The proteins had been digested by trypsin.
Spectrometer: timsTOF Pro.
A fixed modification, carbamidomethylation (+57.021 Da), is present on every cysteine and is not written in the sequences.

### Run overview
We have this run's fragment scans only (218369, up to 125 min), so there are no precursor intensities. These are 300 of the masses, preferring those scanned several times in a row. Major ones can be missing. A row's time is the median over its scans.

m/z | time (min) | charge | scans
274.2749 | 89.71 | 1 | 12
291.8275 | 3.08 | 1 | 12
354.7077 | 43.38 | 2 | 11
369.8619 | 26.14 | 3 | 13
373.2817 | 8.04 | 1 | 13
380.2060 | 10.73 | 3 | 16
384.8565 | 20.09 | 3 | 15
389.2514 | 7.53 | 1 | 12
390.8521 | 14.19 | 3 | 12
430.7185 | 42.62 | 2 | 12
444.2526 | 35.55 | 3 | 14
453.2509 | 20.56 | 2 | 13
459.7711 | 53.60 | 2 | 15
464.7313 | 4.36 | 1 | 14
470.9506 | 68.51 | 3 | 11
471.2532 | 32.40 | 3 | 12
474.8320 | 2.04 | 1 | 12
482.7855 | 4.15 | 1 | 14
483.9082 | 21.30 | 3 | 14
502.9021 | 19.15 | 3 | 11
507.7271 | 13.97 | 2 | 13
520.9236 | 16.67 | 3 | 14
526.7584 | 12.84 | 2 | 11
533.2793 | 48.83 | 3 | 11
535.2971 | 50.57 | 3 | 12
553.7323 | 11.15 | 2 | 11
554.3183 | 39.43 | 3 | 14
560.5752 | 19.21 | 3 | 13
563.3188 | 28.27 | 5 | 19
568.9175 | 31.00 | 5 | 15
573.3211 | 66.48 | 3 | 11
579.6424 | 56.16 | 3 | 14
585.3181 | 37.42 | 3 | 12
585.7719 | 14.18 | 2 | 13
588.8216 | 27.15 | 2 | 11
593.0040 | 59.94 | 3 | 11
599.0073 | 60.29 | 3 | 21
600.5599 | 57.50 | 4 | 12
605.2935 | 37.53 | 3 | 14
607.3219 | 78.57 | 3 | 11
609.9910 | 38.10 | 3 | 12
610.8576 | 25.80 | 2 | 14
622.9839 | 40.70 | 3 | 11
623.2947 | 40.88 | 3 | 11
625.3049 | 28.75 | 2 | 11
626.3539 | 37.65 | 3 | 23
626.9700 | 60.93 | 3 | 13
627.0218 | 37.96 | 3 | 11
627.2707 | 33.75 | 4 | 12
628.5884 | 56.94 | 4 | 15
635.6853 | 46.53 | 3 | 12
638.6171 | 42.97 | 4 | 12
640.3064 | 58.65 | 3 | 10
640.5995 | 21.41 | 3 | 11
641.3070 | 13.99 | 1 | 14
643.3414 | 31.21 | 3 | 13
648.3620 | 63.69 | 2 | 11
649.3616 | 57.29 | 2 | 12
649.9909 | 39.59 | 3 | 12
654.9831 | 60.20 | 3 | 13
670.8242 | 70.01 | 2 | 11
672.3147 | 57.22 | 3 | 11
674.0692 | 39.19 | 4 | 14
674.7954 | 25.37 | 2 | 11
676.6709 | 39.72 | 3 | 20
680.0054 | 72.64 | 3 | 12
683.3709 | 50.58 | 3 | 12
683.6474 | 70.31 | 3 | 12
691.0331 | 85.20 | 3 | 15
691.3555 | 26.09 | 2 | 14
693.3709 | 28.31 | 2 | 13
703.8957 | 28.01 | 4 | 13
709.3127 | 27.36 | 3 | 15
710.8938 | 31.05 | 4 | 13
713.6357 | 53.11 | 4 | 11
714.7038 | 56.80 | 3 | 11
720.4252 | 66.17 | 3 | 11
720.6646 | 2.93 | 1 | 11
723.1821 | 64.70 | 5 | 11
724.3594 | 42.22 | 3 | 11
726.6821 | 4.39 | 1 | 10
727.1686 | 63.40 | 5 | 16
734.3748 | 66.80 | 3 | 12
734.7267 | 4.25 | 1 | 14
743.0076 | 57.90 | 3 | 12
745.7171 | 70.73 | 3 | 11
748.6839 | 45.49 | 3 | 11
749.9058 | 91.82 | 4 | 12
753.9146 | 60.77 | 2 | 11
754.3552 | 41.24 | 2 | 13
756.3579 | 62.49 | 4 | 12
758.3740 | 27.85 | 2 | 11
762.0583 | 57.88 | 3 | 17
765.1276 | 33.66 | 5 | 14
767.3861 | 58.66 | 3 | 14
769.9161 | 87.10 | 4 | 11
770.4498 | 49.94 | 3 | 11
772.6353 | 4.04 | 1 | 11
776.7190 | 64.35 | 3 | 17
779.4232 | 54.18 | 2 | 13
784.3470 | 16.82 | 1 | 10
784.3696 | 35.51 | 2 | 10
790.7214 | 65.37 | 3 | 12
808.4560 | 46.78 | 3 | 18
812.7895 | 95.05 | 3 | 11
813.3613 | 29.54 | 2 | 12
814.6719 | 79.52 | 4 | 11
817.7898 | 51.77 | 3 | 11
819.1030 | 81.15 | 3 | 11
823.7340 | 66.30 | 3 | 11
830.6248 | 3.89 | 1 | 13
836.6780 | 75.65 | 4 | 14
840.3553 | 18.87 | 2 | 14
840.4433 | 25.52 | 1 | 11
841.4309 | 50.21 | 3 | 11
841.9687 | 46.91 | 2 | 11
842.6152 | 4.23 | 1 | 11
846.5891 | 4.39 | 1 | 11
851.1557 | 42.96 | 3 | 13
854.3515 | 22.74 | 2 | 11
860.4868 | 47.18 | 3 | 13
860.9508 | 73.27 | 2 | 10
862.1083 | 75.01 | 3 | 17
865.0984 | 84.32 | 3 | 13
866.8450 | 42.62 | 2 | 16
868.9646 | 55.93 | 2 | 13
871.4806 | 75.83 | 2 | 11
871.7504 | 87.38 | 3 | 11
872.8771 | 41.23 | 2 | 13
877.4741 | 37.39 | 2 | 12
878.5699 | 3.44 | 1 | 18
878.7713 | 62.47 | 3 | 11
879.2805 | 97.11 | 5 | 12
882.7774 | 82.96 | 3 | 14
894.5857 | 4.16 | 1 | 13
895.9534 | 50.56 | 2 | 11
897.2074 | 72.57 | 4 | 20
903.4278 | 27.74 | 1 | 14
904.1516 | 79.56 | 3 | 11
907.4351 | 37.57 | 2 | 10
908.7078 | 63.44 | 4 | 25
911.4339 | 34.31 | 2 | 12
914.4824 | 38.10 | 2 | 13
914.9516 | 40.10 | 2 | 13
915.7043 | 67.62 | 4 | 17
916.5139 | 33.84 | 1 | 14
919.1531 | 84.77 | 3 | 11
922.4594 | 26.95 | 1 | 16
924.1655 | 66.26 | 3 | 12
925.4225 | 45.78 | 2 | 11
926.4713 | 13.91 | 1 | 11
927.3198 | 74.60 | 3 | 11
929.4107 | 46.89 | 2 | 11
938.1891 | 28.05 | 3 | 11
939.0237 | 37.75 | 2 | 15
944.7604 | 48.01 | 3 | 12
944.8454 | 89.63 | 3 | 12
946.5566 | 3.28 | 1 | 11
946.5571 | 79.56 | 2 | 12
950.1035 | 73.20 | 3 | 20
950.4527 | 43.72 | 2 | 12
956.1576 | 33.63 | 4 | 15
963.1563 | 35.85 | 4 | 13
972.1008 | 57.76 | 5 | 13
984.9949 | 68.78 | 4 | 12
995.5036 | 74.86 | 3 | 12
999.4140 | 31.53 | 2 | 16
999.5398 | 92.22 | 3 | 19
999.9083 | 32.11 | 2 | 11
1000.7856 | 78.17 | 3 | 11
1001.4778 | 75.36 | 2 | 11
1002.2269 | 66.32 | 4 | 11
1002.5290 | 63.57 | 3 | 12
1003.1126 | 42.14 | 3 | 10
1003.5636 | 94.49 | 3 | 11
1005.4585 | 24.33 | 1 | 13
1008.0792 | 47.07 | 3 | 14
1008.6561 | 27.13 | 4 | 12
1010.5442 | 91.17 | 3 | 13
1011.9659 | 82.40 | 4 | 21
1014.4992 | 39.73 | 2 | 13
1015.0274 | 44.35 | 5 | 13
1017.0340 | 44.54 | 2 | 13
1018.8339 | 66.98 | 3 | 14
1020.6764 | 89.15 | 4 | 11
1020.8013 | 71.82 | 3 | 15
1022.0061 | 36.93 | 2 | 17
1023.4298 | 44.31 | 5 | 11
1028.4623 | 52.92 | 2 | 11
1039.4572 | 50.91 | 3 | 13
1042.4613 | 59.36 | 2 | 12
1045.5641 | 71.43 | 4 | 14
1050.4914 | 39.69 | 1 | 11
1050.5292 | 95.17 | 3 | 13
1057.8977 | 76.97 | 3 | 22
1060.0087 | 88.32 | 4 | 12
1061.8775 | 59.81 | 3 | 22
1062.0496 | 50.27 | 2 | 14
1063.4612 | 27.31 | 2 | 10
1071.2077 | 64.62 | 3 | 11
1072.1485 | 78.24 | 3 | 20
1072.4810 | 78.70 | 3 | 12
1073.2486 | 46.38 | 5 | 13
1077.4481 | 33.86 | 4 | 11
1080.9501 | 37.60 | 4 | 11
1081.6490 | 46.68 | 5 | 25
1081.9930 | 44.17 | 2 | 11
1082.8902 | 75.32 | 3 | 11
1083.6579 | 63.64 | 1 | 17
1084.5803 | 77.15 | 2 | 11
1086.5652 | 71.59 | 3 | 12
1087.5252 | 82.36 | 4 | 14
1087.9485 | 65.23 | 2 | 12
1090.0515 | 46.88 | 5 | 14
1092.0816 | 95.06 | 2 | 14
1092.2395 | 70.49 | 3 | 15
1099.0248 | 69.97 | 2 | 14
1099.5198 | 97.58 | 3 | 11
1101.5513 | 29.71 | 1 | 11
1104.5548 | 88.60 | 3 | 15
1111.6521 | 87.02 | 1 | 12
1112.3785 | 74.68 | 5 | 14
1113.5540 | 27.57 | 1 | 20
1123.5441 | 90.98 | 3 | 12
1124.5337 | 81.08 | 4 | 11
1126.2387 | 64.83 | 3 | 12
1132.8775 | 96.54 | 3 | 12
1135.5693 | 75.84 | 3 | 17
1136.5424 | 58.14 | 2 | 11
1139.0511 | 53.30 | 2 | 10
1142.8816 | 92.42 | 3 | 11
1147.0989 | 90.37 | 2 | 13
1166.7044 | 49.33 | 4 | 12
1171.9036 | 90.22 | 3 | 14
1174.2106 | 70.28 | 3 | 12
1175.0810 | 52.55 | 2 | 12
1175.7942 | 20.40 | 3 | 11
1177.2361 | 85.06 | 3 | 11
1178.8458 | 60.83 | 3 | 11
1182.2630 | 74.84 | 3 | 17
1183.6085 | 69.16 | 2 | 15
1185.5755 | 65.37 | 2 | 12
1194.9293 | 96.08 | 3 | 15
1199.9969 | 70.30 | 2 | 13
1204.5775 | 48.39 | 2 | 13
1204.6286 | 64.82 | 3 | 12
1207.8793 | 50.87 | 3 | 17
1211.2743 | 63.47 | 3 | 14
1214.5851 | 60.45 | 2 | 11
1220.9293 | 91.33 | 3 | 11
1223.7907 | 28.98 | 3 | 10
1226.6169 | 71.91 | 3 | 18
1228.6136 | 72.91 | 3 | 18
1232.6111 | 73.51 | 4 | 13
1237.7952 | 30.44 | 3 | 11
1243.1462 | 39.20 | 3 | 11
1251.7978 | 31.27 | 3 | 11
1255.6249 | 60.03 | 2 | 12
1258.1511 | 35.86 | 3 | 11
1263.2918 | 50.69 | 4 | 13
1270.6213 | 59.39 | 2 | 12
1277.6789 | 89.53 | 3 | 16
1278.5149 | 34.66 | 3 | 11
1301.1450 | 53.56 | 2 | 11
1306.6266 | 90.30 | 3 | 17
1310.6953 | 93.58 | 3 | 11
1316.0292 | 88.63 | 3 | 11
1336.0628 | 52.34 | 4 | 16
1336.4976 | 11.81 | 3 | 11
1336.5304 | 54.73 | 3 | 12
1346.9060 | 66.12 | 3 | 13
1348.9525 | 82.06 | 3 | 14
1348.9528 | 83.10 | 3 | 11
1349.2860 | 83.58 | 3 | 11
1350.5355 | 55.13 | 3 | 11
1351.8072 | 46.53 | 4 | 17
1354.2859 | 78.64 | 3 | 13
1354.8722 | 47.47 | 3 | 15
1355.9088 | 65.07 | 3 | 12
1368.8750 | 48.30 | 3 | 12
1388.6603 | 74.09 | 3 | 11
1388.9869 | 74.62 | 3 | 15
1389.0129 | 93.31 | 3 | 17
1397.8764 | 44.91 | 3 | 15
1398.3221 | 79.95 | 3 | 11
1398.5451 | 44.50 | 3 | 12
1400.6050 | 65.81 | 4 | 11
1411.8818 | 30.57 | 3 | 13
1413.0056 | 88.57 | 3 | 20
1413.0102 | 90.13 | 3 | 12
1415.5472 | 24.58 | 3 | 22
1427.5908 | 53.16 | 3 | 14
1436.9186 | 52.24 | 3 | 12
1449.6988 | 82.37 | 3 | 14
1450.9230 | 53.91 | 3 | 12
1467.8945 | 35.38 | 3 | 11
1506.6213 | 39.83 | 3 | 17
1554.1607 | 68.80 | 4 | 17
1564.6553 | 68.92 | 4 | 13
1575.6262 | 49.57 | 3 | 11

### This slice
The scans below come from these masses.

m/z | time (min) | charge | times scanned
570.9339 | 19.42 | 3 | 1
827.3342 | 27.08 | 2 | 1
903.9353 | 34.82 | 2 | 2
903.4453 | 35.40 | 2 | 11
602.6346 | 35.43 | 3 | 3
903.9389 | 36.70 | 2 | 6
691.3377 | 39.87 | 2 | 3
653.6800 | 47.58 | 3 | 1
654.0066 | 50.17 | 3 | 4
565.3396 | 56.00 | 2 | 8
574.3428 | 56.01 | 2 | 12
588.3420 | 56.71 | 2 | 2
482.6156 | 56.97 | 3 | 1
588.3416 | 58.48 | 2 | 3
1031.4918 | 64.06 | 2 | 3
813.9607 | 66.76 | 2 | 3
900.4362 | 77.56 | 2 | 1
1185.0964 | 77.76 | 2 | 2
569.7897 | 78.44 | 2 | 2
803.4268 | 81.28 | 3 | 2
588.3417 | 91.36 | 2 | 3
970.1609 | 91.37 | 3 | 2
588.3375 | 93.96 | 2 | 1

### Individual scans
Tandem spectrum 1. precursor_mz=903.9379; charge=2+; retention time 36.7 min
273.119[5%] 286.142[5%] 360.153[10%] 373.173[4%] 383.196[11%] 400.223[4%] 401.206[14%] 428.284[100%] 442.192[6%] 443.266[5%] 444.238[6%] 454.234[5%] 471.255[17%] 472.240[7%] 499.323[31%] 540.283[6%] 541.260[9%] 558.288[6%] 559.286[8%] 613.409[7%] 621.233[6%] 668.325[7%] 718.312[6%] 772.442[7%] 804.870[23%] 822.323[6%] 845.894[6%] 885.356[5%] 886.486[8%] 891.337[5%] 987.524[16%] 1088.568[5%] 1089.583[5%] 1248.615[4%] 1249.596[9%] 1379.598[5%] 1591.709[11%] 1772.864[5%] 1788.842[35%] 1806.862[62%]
Likeliest peptide: VVSN(+0.98)ASCTTNCLAPIAK
Probability correct: 0.45
Alternatives: VVSN(+0.98)ASCTTNCLAPLAK (confidence 0.45)
The sequence fits with Ile and with Leu.
Matched peaks, taking the likeliest candidate:
mz,ion
428.284,y4+
499.323,y5+
772.442,y7+
886.486,y8+
987.524,y9+
1088.568,y10+
1248.615,y11+
668.325,y12++
804.870,y15++
401.206,b4+
472.240,b5+
1379.598,b13+
1591.709,y15-NH3+
845.894,y16-NH3++
383.196,b4-H2O+
454.234,b5-H2O+
541.260,b6-H2O+
1806.862,prec+
373.173,internal-VSN(+0.98)A

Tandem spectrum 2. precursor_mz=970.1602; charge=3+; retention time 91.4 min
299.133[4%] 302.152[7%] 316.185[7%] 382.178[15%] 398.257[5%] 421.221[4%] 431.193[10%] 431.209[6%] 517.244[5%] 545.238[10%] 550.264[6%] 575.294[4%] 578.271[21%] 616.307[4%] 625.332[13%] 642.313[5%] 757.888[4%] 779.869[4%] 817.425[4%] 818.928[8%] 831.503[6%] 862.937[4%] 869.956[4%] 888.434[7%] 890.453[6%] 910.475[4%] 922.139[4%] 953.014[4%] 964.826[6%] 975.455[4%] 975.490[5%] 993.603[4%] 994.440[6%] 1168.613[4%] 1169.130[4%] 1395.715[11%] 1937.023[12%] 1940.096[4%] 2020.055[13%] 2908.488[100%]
Likeliest peptide: FPGFEPLTPWILDLLGHSAVMNNPSR
Probability correct: 0.60
Matched peaks:
mz,ion
888.434,y8+
975.455,y9+
1395.715,y13+
2020.055,y18+
302.152,b3+
578.271,b5+
431.209,b4-H2O+
550.264,a5+
2908.488,prec+

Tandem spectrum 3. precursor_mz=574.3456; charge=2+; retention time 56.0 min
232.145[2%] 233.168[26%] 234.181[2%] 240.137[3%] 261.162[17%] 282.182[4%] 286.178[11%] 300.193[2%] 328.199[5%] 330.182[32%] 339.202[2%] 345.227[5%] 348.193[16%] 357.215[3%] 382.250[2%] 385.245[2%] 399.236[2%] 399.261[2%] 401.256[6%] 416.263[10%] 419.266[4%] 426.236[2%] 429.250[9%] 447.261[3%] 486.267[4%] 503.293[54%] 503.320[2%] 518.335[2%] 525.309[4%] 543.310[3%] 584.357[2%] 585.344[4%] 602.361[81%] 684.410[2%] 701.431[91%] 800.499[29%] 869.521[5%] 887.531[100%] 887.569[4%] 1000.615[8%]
Likeliest peptide: FLSVVVSALGR
Probability correct: 0.99
Matched peaks:
mz,ion
345.227,y3+
416.263,y4+
503.293,y5+
602.361,y6+
701.431,y7+
800.499,y8+
887.531,y9+
1000.615,y10+
261.162,b2+
348.193,b3+
447.261,b4+
328.199,y3-NH3+
399.236,y4-NH3+
486.267,y5-NH3+
584.357,y6-H2O+
684.410,y7-NH3+
869.521,y9-H2O+
330.182,b3-H2O+
429.250,b4-H2O+
233.168,a2+
419.266,a4+
282.182,internal-LSV-H2O
286.178,internal-SVV
300.193,internal-LSV
357.215,internal-VVSA
385.245,internal-SVVV
399.261,internal-LSVV

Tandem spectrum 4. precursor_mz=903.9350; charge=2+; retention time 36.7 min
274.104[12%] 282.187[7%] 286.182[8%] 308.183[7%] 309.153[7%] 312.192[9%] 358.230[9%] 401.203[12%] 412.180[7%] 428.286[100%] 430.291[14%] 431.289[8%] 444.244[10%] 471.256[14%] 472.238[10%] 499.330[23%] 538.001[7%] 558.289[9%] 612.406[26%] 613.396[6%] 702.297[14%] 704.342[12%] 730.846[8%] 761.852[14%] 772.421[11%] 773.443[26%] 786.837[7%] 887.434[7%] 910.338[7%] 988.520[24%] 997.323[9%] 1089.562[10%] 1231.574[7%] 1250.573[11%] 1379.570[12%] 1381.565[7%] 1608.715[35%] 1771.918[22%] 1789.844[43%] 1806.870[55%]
Likeliest peptide: VVSNASCTTN(+0.98)CLAPIAK
Probability correct: 0.50
Alternatives: VVSNASCTTN(+0.98)CLAPLAK (confidence 0.45)
The sequence fits with Ile and with Leu.
Matched peaks, taking the likeliest candidate:
mz,ion
428.286,y4+
499.330,y5+
612.406,y6+
444.244,y8++
988.520,y9+
1089.562,y10+
704.342,y13++
1608.715,y15+
471.256,b5+
558.289,b6+
1379.570,b13+
1231.574,y11-H2O+
1806.870,prec+

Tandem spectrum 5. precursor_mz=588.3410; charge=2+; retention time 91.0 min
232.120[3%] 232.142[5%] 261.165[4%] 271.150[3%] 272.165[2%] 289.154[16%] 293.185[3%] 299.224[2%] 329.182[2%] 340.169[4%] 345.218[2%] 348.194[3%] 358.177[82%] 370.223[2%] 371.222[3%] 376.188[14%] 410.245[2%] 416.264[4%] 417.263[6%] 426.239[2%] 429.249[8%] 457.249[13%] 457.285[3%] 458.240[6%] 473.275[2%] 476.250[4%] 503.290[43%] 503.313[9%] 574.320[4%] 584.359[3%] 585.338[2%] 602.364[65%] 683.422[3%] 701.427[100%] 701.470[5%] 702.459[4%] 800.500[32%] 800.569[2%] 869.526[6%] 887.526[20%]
Relative to scan 3, this peptide measures about 27.99 Da heavier. Shared peaks include that scan's y3+, y4+, y5+, y6+, y7+, y8+ and y9+. Moved by the same mass: scan 3's b2+ to 289.154, b3+ to 376.188.
Likeliest peptide: (+27.99)-FLSVVVSALGR
Probability correct: 0.85
Matched peaks:
mz,ion
232.142,y2+
345.218,y3+
416.264,y4+
503.290,y5+
602.364,y6+
701.427,y7+
800.500,y8+
887.526,y9+
289.154,b2+
376.188,b3+
574.320,b5+
584.359,y6-H2O+
585.338,y6-NH3+
683.422,y7-H2O+
869.526,y9-H2O+
358.177,b3-H2O+
457.249,b4-H2O+
348.194,a3+
329.182,internal-SALG

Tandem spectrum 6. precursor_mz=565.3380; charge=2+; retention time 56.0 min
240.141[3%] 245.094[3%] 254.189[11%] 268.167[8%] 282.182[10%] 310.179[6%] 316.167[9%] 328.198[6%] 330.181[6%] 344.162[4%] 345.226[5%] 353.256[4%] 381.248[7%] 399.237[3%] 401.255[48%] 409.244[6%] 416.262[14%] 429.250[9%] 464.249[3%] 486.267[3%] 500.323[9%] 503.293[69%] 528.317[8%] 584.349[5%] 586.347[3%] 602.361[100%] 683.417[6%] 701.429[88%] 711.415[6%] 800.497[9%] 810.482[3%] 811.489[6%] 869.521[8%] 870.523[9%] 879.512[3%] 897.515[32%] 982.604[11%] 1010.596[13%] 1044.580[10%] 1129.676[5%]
Against scan 3, this peptide measures about 18.02 Da lighter. The peaks in common include scan 3's y3+, y4+, y5+, y6+, y7+ and y8+. Moved by the same mass: scan 3's b3+ to 330.181, b4+ to 429.250, y9+ to 869.521, y10+ to 982.604.
Likeliest peptide: FLS(-18.01)VVVSALGR
Probability correct: 0.90
Matched peaks:
mz,ion
345.226,y3+
416.262,y4+
503.293,y5+
602.361,y6+
701.429,y7+
800.497,y8+
869.521,y9+
982.604,y10+
330.181,b3+
429.250,b4+
528.317,b5+
328.198,y3-NH3+
399.237,y4-NH3+
486.267,y5-NH3+
584.349,y6-H2O+
683.417,y7-H2O+
401.255,a4+
500.323,a5+
1129.676,prec+
268.167,internal-S(-18.01)VV
282.182,internal-LS(-18.01)V
381.248,internal-LS(-18.01)VV
870.523,y9+ 13C

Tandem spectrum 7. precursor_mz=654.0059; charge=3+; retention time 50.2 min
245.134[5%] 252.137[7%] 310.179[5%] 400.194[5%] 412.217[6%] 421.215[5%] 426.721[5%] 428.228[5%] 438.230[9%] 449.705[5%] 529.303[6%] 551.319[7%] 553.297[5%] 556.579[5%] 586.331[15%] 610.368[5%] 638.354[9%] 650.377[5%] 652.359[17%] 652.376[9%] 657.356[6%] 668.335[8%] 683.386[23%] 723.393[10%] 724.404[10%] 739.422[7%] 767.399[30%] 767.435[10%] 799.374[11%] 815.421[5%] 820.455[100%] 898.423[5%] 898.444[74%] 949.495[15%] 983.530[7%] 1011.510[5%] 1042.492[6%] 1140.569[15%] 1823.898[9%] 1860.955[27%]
Likeliest peptide: VN(+0.98)GRPLEMIEPATLQYK
Probability correct: 0.95
Matched peaks:
mz,ion
310.179,y2+
438.230,y3+
551.319,y4+
652.359,y5+
723.393,y6+
820.455,y7+
949.495,y8+
1860.955,y16+
428.228,b4+
638.354,b6+
767.399,b7+
898.444,b8+
1011.510,b9+
1140.569,b10+
421.215,y3-NH3+
610.368,a6+
983.530,a9+

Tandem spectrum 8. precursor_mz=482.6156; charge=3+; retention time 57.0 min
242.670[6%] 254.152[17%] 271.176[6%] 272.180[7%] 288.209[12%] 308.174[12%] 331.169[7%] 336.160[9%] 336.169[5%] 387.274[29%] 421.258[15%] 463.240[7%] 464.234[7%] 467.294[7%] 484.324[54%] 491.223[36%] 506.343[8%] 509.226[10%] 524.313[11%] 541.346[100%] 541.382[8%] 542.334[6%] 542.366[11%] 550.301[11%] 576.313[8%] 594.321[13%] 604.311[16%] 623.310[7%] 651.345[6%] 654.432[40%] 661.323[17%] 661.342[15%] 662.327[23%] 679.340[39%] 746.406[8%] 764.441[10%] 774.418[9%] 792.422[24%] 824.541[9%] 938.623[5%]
Likeliest peptide: EELHLGILGPVIR
Probability correct: 0.99
Matched peaks:
mz,ion
387.274,y3+
484.324,y4+
242.670,y4++
541.346,y5+
271.176,y5++
654.432,y6+
824.541,y8+
509.226,b4+
679.340,b6+
792.422,b7+
467.294,y4-NH3+
524.313,y5-NH3+
491.223,b4-H2O+
604.311,b5-H2O+
661.323,b6-H2O+
331.169,b6-H2O++
774.418,b7-H2O+
651.345,a6+
254.152,internal-GPV
308.174,internal-HLG
421.258,internal-LHLG

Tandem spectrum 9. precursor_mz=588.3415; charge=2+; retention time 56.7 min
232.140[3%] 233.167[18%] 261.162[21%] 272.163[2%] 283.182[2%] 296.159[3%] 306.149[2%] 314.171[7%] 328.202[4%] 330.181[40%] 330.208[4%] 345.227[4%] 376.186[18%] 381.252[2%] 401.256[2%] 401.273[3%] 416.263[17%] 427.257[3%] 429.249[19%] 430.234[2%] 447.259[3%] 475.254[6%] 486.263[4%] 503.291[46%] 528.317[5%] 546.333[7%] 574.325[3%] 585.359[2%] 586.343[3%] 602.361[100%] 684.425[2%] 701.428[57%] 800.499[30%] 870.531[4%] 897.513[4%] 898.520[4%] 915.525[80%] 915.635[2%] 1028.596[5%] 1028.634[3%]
Same precursor as scan 5, but 34 min earlier. A modification may sit on another residue here, which would move the fragments between the two sites. Shared peaks include that scan's b5+, y2+, y3+, y4+, y5+, y6+, y7+ and y8+.
Likeliest peptide: FLS(+27.99)VVVSALGR
Probability correct: 0.90
Matched peaks:
mz,ion
232.140,y2+
345.227,y3+
416.263,y4+
503.291,y5+
602.361,y6+
701.428,y7+
800.499,y8+
915.525,y9+
1028.596,y10+
261.162,b2+
376.186,b3+
475.254,b4+
574.325,b5+
328.202,y3-NH3+
486.263,y5-NH3+
897.513,y9-H2O+
233.167,a2+
447.259,a4+
272.163,internal-SAL
296.159,internal-S(+27.99)VV-H2O
314.171,internal-S(+27.99)VV
427.257,internal-LS(+27.99)VV
898.520,y9-H2O+ 13C

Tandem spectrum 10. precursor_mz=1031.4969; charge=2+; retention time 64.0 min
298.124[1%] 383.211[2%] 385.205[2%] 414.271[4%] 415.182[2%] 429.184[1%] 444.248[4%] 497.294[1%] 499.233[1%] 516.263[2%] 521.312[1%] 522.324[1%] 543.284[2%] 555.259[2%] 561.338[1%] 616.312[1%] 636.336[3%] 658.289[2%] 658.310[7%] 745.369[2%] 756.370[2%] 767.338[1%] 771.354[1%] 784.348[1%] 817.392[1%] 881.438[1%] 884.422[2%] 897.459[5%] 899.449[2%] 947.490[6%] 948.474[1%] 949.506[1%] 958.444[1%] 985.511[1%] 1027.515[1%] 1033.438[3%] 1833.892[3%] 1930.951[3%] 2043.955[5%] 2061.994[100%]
Likeliest peptide: MPSISGPNISMPDVDFNLK
Probability correct: 0.90
Matched peaks:
mz,ion
521.312,y4+
636.336,y5+
947.490,y8+
745.369,y13++
817.392,y15++
1833.892,y17+
1930.951,y18+
897.459,b9+
298.124,b3-H2O+
555.259,b6-H2O+
767.338,b8-NH3+
2061.994,prec+

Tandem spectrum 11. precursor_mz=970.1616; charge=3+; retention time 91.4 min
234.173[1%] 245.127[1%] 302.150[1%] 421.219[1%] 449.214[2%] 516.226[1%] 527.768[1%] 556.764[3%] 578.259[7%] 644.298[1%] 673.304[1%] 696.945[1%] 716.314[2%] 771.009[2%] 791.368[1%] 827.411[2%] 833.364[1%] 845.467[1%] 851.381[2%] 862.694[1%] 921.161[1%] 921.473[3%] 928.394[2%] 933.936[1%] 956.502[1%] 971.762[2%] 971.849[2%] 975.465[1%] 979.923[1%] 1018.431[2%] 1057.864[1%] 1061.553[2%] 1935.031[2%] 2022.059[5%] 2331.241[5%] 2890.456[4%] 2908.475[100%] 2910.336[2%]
Likeliest peptide: FPGFEPLTPWILDLLGHSAVMNNPSR
Probability correct: 0.60
Matched peaks:
mz,ion
975.465,y9+
556.764,y10++
2331.241,y21+
245.127,b2+
302.150,b3+
449.214,b4+
578.259,b5+
421.219,a4+
2908.475,prec+

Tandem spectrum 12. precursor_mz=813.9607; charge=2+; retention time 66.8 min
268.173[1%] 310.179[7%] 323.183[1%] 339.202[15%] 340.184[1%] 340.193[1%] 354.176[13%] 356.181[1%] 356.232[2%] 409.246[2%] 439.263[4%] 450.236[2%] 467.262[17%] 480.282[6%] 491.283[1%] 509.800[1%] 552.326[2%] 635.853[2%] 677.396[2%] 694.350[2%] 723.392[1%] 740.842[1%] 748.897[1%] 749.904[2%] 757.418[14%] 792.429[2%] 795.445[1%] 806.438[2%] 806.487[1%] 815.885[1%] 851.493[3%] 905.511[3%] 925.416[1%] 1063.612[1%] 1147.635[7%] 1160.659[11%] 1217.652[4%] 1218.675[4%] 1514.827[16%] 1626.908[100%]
Likeliest peptide: LPGAQPLEVLEAVYK
Probability correct: 0.99
Matched peaks:
mz,ion
310.179,y2+
409.246,y3+
480.282,y4+
1063.612,y9+
1160.659,y10+
757.418,y14++
339.202,b4+
467.262,b5+
677.396,b7+
806.438,b8+
905.511,b9+
1147.635,b11+
1218.675,b12+
635.853,y11-H2O++
748.897,y14-NH3++
450.236,b5-NH3+
1626.908,prec+
354.176,internal-PGAQ

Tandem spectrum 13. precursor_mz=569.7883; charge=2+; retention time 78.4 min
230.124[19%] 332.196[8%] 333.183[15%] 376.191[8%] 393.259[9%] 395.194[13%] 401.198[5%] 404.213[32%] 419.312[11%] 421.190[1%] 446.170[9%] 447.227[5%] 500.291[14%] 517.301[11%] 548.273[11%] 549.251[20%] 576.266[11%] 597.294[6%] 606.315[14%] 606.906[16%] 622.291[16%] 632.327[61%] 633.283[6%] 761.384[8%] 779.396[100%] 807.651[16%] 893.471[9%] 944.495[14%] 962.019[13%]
Likeliest peptide: YPVFDLEAGK
Probability correct: 0.80
Matched peaks:
mz,ion
404.213,y4+
517.301,y5+
632.327,y6+
779.396,y7+
622.291,b5+
761.384,y7-H2O+
332.196,a3+

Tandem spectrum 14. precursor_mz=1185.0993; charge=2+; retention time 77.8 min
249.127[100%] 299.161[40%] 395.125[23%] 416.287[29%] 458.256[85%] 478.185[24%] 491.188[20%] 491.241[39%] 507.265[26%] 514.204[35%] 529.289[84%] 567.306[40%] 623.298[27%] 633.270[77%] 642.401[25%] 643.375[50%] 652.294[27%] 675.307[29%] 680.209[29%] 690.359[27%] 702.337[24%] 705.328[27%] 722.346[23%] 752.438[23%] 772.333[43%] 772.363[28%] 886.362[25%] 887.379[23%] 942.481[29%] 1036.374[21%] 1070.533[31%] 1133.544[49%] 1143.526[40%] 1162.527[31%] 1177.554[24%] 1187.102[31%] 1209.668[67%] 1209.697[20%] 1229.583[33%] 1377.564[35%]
Likeliest peptide: FELTCYALYPEVQIIAPWR
Probability correct: 0.60
Matched peaks:
mz,ion
458.256,y3+
529.289,y4+
491.241,b4+
633.270,b5-H2O+
1143.526,b9-H2O+
249.127,a2+

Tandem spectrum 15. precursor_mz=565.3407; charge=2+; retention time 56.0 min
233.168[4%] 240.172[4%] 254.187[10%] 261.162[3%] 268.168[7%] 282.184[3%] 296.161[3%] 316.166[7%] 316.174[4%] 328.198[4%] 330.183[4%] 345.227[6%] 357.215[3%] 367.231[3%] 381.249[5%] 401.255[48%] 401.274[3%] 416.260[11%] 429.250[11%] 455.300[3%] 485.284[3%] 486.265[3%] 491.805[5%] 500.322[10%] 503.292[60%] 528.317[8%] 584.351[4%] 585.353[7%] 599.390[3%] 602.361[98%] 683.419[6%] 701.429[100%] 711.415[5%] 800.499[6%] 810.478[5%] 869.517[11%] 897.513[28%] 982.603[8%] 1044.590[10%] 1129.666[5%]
The same precursor as scan 6 and at about the same time. Shared peaks include that scan's y3+, y4+, y5+, y6+, y7+, y8+, y9+ and y10+.
Likeliest peptide: FLS(-18.01)VVVSALGR
Probability correct: 0.90
Matched peaks:
mz,ion
345.227,y3+
416.260,y4+
503.292,y5+
602.361,y6+
701.429,y7+
800.499,y8+
869.517,y9+
982.603,y10+
491.805,y10++
261.162,b2+
330.183,b3+
429.250,b4+
528.317,b5+
328.198,y3-NH3+
485.284,y5-H2O+
486.265,y5-NH3+
584.351,y6-H2O+
683.419,y7-H2O+
401.255,a4+
500.322,a5+
1129.666,prec+
268.168,internal-S(-18.01)VV
357.215,internal-VVSA
367.231,internal-S(-18.01)VVV
381.249,internal-LS(-18.01)VV

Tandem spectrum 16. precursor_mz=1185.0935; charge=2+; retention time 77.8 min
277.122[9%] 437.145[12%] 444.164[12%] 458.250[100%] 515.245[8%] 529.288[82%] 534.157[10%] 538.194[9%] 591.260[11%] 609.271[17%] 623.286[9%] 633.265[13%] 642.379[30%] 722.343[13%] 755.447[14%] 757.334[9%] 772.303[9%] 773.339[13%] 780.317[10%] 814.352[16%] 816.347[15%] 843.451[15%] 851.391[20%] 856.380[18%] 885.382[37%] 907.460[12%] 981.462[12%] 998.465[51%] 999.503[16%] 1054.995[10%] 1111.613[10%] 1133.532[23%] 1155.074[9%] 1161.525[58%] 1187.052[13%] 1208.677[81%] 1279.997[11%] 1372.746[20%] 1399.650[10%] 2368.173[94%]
Likeliest peptide: FELTCYALYPEVQIIAPWR
Probability correct: 0.99
Matched peaks:
mz,ion
458.250,y3+
529.288,y4+
642.379,y5+
755.447,y6+
1111.613,y9+
1208.677,y10+
277.122,b2+
814.352,b6+
885.382,b7+
998.465,b8+
1161.525,b9+
633.265,b5-H2O+
1133.532,a9+

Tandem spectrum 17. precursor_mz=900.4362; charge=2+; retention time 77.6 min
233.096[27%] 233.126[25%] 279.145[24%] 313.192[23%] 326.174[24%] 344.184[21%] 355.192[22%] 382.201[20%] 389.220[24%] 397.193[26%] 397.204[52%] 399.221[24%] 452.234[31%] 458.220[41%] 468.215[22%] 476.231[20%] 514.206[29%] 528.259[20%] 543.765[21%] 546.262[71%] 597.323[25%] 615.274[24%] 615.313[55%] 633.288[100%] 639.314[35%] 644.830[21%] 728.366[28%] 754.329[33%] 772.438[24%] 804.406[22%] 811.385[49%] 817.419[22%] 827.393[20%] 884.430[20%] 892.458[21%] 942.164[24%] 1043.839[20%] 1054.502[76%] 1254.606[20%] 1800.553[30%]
Likeliest peptide: ELTMASLPFPFDFER
Probability correct: 0.55
Matched peaks:
mz,ion
1054.502,y8+
1254.606,y10+
344.184,b3+
546.262,b5+
633.288,b6+
827.393,y14-NH3++
326.174,b3-H2O+
528.259,b5-H2O+
615.274,b6-H2O+
728.366,b7-H2O+

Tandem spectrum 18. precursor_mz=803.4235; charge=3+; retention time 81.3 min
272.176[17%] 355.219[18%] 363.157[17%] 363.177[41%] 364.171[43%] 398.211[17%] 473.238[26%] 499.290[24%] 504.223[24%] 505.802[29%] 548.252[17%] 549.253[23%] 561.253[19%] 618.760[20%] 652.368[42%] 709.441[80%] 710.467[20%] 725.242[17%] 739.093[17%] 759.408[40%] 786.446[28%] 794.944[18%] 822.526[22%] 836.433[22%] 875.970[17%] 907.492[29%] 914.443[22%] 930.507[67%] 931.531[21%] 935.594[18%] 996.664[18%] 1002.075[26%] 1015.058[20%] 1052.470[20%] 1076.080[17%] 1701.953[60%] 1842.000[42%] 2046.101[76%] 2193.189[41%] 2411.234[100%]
Likeliest peptide: TNFWGTLWVCHALLPLLRPN
Probability correct: 0.99
Matched peaks:
mz,ion
499.290,y4+
709.441,y6+
355.219,y6++
822.526,y7+
935.594,y8+
652.368,y11++
794.944,y13++
1701.953,y14+
930.507,y16++
2046.101,y17+
2193.189,y18+
549.253,b4+
1842.000,y16-H2O+
1015.058,y17-NH3++

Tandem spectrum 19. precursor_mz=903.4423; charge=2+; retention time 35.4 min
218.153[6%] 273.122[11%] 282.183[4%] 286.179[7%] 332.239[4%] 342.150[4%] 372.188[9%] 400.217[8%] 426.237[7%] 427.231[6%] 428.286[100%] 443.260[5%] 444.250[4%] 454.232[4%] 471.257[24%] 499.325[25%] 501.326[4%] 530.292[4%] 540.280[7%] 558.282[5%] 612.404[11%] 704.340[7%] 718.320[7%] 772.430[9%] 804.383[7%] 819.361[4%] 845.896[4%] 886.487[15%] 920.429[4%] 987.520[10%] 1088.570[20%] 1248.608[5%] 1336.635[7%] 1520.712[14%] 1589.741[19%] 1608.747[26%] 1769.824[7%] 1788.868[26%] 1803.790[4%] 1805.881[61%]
Likeliest peptide: VVSNASCTTNCLAPIAK
Probability correct: 0.50
Alternatives: VVSNASCTTNCLAPLAK (confidence 0.50)
The sequence fits with Ile and with Leu.
Matched peaks, taking the likeliest candidate:
mz,ion
218.153,y2+
428.286,y4+
499.325,y5+
612.404,y6+
772.430,y7+
886.487,y8+
987.520,y9+
1088.570,y10+
1248.608,y11+
1520.712,y14+
804.383,y15++
286.179,b3+
400.217,b4+
471.257,b5+
558.282,b6+
718.320,b7+
819.361,b8+
920.429,b9+
1589.741,y15-H2O+
454.232,b5-NH3+
540.280,b6-H2O+
443.260,a5+
530.292,a6+
1805.881,prec+
273.122,internal-SNA
282.183,internal-LAP
372.188,internal-VSNA

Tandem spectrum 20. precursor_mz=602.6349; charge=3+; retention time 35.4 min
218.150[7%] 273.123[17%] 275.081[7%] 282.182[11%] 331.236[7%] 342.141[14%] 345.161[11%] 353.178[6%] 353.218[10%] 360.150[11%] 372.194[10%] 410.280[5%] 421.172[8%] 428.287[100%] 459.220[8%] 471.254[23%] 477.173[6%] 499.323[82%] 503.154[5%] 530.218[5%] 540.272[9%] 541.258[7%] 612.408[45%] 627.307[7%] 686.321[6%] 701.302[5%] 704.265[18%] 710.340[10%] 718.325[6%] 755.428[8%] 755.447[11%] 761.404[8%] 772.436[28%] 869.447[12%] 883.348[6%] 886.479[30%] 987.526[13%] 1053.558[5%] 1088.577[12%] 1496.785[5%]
Likeliest peptide: VVSNASCTTNCLAPIAK
Probability correct: 0.50
Alternatives: VVSNASCTTNCLAPLAK (confidence 0.50)
The sequence fits with Ile and with Leu.
Matched peaks, taking the likeliest candidate:
mz,ion
218.150,y2+
331.236,y3+
428.287,y4+
499.323,y5+
612.408,y6+
772.436,y7+
886.479,y8+
987.526,y9+
1088.577,y10+
471.254,b5+
718.325,b7+
869.447,y8-NH3+
540.272,b6-H2O+
541.258,b6-NH3+
701.302,b7-NH3+
275.081,internal-NC
282.182,internal-LAP
345.161,internal-CLA
353.218,internal-APIA
360.150,internal-SNAS
477.173,internal-CTTN

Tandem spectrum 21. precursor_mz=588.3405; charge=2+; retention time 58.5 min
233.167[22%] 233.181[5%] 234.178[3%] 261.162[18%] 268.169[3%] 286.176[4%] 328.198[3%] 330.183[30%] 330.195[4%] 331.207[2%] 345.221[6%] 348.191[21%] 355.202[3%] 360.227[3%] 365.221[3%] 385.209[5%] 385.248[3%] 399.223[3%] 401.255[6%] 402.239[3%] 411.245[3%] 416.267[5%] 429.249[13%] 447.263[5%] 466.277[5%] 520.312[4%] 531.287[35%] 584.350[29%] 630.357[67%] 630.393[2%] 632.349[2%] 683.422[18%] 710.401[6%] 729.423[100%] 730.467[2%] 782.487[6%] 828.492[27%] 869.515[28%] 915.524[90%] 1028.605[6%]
Same precursor as scan 9, but 2 min later. A modification may sit on another residue here, which would move the fragments between the two sites. The peaks in common include scan 9's b2+, y3+, y4+, y9+ and y10+.
Likeliest peptide: FLSVVVS(+27.99)ALGR
Probability correct: 0.90
Matched peaks:
mz,ion
345.221,y3+
416.267,y4+
531.287,y5+
630.357,y6+
729.423,y7+
365.221,y7++
828.492,y8+
915.524,y9+
1028.605,y10+
261.162,b2+
348.191,b3+
447.263,b4+
328.198,y3-NH3+
330.183,b3-H2O+
429.249,b4-H2O+
233.167,a2+
286.176,internal-SVV
385.209,internal-VVS(+27.99)A
399.223,internal-VS(+27.99)AL

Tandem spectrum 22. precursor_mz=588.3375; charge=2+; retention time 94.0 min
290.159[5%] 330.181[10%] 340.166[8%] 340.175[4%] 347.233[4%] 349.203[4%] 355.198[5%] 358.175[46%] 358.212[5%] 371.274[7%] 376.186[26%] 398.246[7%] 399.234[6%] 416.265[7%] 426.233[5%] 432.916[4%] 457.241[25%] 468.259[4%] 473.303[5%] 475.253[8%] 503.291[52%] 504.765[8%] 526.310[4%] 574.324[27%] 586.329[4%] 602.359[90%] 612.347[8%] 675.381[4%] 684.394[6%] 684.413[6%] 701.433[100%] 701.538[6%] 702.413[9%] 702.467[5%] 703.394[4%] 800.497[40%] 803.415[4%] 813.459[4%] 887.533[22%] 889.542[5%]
Same precursor as scan 5, but 3 min later. The peaks in common include scan 5's b3+, b5+, y4+, y5+, y6+, y7+, y8+ and y9+.
Likeliest peptide: (+27.99)-FLSVVVSALGR
Probability correct: 0.85
Matched peaks:
mz,ion
416.265,y4+
503.291,y5+
602.359,y6+
701.433,y7+
800.497,y8+
887.533,y9+
376.186,b3+
475.253,b4+
574.324,b5+
399.234,y4-NH3+
684.413,y7-NH3+
358.175,b3-H2O+
457.241,b4-H2O+
813.459,b8-H2O+

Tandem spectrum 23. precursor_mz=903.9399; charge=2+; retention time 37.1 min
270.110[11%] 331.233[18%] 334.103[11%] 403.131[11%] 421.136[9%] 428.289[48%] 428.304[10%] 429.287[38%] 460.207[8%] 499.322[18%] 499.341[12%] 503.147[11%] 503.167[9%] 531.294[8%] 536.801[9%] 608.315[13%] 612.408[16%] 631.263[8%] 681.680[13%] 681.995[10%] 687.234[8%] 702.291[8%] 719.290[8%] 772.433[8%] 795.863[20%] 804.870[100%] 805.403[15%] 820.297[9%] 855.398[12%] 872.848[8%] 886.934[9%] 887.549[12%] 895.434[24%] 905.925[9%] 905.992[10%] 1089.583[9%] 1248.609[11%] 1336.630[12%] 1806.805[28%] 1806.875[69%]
Likeliest peptide: VVSN(+0.98)ASCTTNCLAPIAK
Probability correct: 0.30
Alternatives: VVSN(+0.98)ASCTTNCLAPLAK (confidence 0.30); VVSNASCTTN(+0.98)CLAPIAK (confidence 0.15)
Matched peaks, taking the likeliest candidate:
mz,ion
331.233,y3+
428.289,y4+
499.322,y5+
612.408,y6+
772.433,y7+
1248.609,y11+
804.870,y15++
719.290,b7+
795.863,y15-H2O++
895.434,prec-NH3++
1806.875,prec+

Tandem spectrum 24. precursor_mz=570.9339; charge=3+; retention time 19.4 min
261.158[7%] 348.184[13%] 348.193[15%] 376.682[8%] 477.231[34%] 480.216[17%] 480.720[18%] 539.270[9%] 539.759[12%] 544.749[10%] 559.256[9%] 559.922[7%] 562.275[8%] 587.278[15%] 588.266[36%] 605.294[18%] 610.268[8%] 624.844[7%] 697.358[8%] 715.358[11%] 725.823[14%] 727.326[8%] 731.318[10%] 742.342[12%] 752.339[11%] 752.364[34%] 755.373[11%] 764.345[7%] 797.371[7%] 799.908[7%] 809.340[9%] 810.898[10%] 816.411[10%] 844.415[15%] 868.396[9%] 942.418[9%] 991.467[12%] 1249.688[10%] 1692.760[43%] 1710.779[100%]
Likeliest peptide: TVNKE(+14.02)D(+14.02)EDFQESNK
Probability correct: 0.55
Alternatives: TVNK(+14.02)ED(+14.02)EDFQESNK (confidence 0.20); TVNK(+14.02)E(+14.02)DEDFQESNK (confidence 0.15)
The fragments leave the site open.
Matched peaks, taking the likeliest candidate:
mz,ion
261.158,y2+
348.184,y3+
477.231,y4+
605.294,y5+
752.364,y6+
376.682,y6++
715.358,b6+
844.415,b7+
480.216,b8++
725.823,b12++
587.278,y5-H2O+
588.266,y5-NH3+
697.358,b6-H2O+
942.418,b8-NH3+
544.749,b9-H2O++
816.411,a7+
1710.779,prec+
480.720,b8++ 13C

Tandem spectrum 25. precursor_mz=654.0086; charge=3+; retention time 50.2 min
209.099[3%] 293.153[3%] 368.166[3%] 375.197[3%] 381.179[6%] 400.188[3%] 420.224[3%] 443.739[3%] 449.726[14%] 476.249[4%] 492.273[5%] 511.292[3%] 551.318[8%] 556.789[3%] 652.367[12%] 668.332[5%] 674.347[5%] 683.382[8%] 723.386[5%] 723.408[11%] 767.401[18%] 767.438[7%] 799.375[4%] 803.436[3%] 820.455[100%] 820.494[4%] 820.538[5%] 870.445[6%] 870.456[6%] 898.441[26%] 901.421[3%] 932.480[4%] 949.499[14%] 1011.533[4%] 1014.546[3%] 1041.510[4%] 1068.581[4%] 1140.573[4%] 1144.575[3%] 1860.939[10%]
The same precursor as scan 7 and at about the same time. The peaks in common include scan 7's b9+, b10+, y4+, y5+, y6+, y7+, y8+ and y16+.
Likeliest peptide: VN(+0.98)GRPLEMIEPATLQYK
Probability correct: 0.85
Matched peaks:
mz,ion
551.318,y4+
652.367,y5+
723.408,y6+
820.455,y7+
949.499,y8+
1860.939,y16+
767.401,b7+
898.441,b8+
449.726,b8++
1011.533,b9+
1140.573,b10+
293.153,y2-NH3+
420.224,y3-H2O+
803.436,y7-NH3+
932.480,y8-NH3+
375.197,b7-H2O++
870.456,a8+
511.292,internal-PATLQ
674.347,internal-PATLQY

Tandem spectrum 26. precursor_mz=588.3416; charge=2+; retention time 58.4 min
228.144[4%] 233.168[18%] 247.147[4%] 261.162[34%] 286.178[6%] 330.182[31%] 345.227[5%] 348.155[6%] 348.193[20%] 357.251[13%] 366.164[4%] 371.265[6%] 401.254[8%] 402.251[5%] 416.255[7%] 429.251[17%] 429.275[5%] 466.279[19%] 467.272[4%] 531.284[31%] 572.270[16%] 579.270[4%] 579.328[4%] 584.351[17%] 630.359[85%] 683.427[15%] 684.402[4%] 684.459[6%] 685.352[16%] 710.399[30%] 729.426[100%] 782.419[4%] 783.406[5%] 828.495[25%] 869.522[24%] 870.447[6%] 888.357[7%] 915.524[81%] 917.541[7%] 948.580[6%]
The same precursor as scan 9, but 2 min later. A modification may sit on another residue here, which would move the fragments between the two sites. Shared peaks include that scan's b2+, y3+, y4+ and y9+.
Likeliest peptide: FLSVVVS(+27.99)ALGR
Probability correct: 0.90
Matched peaks:
mz,ion
345.227,y3+
416.255,y4+
531.284,y5+
630.359,y6+
729.426,y7+
828.495,y8+
915.524,y9+
261.162,b2+
348.193,b3+
330.182,b3-H2O+
429.251,b4-H2O+
233.168,a2+
579.328,prec-H2O++
286.178,internal-SVV

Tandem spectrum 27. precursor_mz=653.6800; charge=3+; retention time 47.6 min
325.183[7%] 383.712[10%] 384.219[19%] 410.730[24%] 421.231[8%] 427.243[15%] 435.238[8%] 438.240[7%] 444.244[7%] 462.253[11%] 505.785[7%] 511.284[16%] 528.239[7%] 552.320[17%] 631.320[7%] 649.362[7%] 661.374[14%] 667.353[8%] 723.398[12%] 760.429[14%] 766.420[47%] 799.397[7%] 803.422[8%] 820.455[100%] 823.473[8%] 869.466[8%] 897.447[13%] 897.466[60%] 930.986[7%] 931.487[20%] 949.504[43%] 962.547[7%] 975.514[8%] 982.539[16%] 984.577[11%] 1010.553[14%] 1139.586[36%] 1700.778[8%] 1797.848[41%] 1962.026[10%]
Against scan 7, this peptide measures about 0.98 Da lighter. Shared peaks include that scan's y3+, y6+, y7+ and y8+. Shifted by that mass: that scan's b4+ to 427.243, b7+ to 766.420, b8+ to 897.466, b9+ to 1010.553, b10+ to 1139.586.
Likeliest peptide: VNGRPLEMIEPATLQYK
Probability correct: 0.90
Matched peaks:
mz,ion
438.240,y3+
723.398,y6+
820.455,y7+
410.730,y7++
949.504,y8+
427.243,b4+
766.420,b7+
383.712,b7++
897.466,b8+
1010.553,b9+
505.785,b9++
1139.586,b10+
803.422,y7-NH3+
931.487,y8-H2O+
869.466,a8+

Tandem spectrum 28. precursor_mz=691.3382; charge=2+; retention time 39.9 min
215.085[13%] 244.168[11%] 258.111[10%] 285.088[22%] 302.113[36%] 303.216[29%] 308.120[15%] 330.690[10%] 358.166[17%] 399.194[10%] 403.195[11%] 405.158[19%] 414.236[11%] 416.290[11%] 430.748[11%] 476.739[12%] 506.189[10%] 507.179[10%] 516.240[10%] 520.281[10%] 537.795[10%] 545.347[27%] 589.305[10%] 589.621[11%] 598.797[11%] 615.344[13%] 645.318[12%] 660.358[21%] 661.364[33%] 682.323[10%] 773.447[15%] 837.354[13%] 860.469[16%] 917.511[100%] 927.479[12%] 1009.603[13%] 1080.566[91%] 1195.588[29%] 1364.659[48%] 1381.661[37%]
Likeliest peptide: WDYGSLEEVKR
Probability correct: 0.99
Matched peaks:
mz,ion
303.216,y2+
660.358,y5+
330.690,y5++
773.447,y6+
860.469,y7+
430.748,y7++
917.511,y8+
1080.566,y9+
1195.588,y10+
302.113,b2+
589.305,y10-H2O++
682.323,prec-H2O++

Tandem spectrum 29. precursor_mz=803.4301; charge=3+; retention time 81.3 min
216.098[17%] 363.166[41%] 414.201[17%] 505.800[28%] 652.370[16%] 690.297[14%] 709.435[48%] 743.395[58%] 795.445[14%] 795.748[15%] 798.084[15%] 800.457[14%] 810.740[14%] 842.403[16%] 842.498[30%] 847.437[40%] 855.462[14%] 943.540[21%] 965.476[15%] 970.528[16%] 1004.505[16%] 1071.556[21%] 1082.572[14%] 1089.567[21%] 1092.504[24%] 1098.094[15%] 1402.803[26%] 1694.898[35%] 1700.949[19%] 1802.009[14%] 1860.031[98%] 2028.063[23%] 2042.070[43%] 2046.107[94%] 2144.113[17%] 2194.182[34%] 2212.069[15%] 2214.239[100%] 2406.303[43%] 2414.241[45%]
The same precursor as scan 18 and at about the same time. The peaks in common include that scan's y6+, y11++ and y17+.
Likeliest peptide: TNFWGTLWVCHALLPLLRPN
Probability correct: 0.70
Matched peaks:
mz,ion
709.435,y6+
652.370,y11++
1402.803,y12+
1860.031,y16+
2046.107,y17+
216.098,b2+
363.166,b3+

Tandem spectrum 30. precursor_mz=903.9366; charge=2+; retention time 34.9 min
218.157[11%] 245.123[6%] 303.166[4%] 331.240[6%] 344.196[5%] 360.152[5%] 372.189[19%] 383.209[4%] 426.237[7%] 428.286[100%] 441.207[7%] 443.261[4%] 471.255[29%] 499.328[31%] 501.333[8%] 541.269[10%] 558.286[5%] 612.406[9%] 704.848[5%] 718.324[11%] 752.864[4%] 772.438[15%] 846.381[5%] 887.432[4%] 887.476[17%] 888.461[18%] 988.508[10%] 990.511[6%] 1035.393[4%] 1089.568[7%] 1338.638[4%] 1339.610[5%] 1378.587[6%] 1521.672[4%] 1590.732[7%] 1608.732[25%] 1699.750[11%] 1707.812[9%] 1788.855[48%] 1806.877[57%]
Likeliest peptide: VVSNASCTTN(+0.98)CLAPIAK
Probability correct: 0.50
Alternatives: VVSNASCTTN(+0.98)CLAPLAK (confidence 0.50)
The sequence fits with Ile and with Leu.
Matched peaks, taking the likeliest candidate:
mz,ion
331.240,y3+
428.286,y4+
499.328,y5+
612.406,y6+
772.438,y7+
887.476,y8+
988.508,y9+
1089.568,y10+
1608.732,y15+
1707.812,y16+
471.255,b5+
558.286,b6+
718.324,b7+
1590.732,y15-H2O+
541.269,b6-NH3+
443.261,a5+
1806.877,prec+
360.152,internal-SNAS
372.189,internal-VSNA

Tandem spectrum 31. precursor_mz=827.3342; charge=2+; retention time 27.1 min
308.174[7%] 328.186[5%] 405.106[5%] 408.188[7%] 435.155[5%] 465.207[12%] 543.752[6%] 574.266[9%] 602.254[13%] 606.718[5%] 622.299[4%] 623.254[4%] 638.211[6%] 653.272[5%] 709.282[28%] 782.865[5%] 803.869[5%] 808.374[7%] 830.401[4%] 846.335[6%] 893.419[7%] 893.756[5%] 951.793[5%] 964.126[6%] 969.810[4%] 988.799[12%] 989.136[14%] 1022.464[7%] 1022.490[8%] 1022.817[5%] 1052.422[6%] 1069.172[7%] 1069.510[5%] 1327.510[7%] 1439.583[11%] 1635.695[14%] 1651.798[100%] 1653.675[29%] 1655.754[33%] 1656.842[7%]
Likeliest peptide: VDINCEDVEDGTCK
Probability correct: 0.99
Matched peaks:
mz,ion
408.188,y3+
465.207,y4+
709.282,y6+
1052.422,y9+
606.718,y10++
1439.583,y12+
328.186,b3+
602.254,b5+
846.335,b7+
574.266,a5+
1653.675,prec+
405.106,internal-CED

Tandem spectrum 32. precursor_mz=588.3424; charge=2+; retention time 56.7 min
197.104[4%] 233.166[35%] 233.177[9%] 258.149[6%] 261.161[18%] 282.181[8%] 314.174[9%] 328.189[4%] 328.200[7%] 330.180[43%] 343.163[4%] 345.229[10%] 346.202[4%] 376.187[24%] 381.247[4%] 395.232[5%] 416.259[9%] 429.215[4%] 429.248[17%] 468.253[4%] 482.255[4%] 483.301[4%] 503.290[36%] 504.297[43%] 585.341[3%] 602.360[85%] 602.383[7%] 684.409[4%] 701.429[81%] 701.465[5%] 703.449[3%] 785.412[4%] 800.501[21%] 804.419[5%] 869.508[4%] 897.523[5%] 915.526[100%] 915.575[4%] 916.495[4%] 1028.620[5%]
The same precursor as scan 26, but 2 min earlier. A modification may sit on another residue here, which would move the fragments between the two sites. Recurring here: scan 26's b2+, y3+, y4+ and y9+.
Likeliest peptide: FLS(+27.99)VVVSALGR
Probability correct: 0.90
Matched peaks:
mz,ion
345.229,y3+
416.259,y4+
503.290,y5+
602.360,y6+
701.429,y7+
800.501,y8+
915.526,y9+
1028.620,y10+
261.161,b2+
376.187,b3+
328.200,y3-NH3+
585.341,y6-NH3+
684.409,y7-NH3+
897.523,y9-H2O+
233.166,a2+
314.174,internal-S(+27.99)VV
328.189,internal-LS(+27.99)V

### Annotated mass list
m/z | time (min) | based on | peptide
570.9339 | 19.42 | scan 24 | TVNKE(+14.02)D(+14.02)EDFQESNK (site uncertain)
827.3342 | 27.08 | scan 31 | VDINCEDVEDGTCK
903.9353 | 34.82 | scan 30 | VVSNASCTTN(+0.98)CLAPIAK (I or L uncertain)
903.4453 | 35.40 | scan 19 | VVSNASCTTNCLAPIAK (I or L uncertain)
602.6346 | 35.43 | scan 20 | VVSNASCTTNCLAPIAK (I or L uncertain)
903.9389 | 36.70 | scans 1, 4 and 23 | VVSNASCTTN(+0.98)CLAPIAK (I or L uncertain)
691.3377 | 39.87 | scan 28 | WDYGSLEEVKR
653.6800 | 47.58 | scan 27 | VNGRPLEMIEPATLQYK
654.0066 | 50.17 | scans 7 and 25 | VN(+0.98)GRPLEMIEPATLQYK
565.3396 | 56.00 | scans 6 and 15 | FLS(-18.01)VVVSALGR
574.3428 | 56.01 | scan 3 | FLSVVVSALGR
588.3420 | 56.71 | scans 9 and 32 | FLS(+27.99)VVVSALGR
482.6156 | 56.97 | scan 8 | EELHLGILGPVIR
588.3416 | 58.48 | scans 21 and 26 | FLSVVVS(+27.99)ALGR
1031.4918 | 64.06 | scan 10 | MPSISGPNISMPDVDFNLK
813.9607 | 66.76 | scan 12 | LPGAQPLEVLEAVYK
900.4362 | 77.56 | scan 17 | ELTMASLPFPFDFER (uncertain)
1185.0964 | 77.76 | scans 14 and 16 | FELTCYALYPEVQIIAPWR
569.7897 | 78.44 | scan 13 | YPVFDLEAGK (uncertain)
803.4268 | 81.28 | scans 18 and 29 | TNFWGTLWVCHALLPLLRPN
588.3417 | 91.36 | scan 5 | (+27.99)-FLSVVVSALGR
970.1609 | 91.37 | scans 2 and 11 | FPGFEPLTPWILDLLGHSAVMNNPSR (uncertain)
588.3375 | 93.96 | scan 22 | (+27.99)-FLSVVVSALGR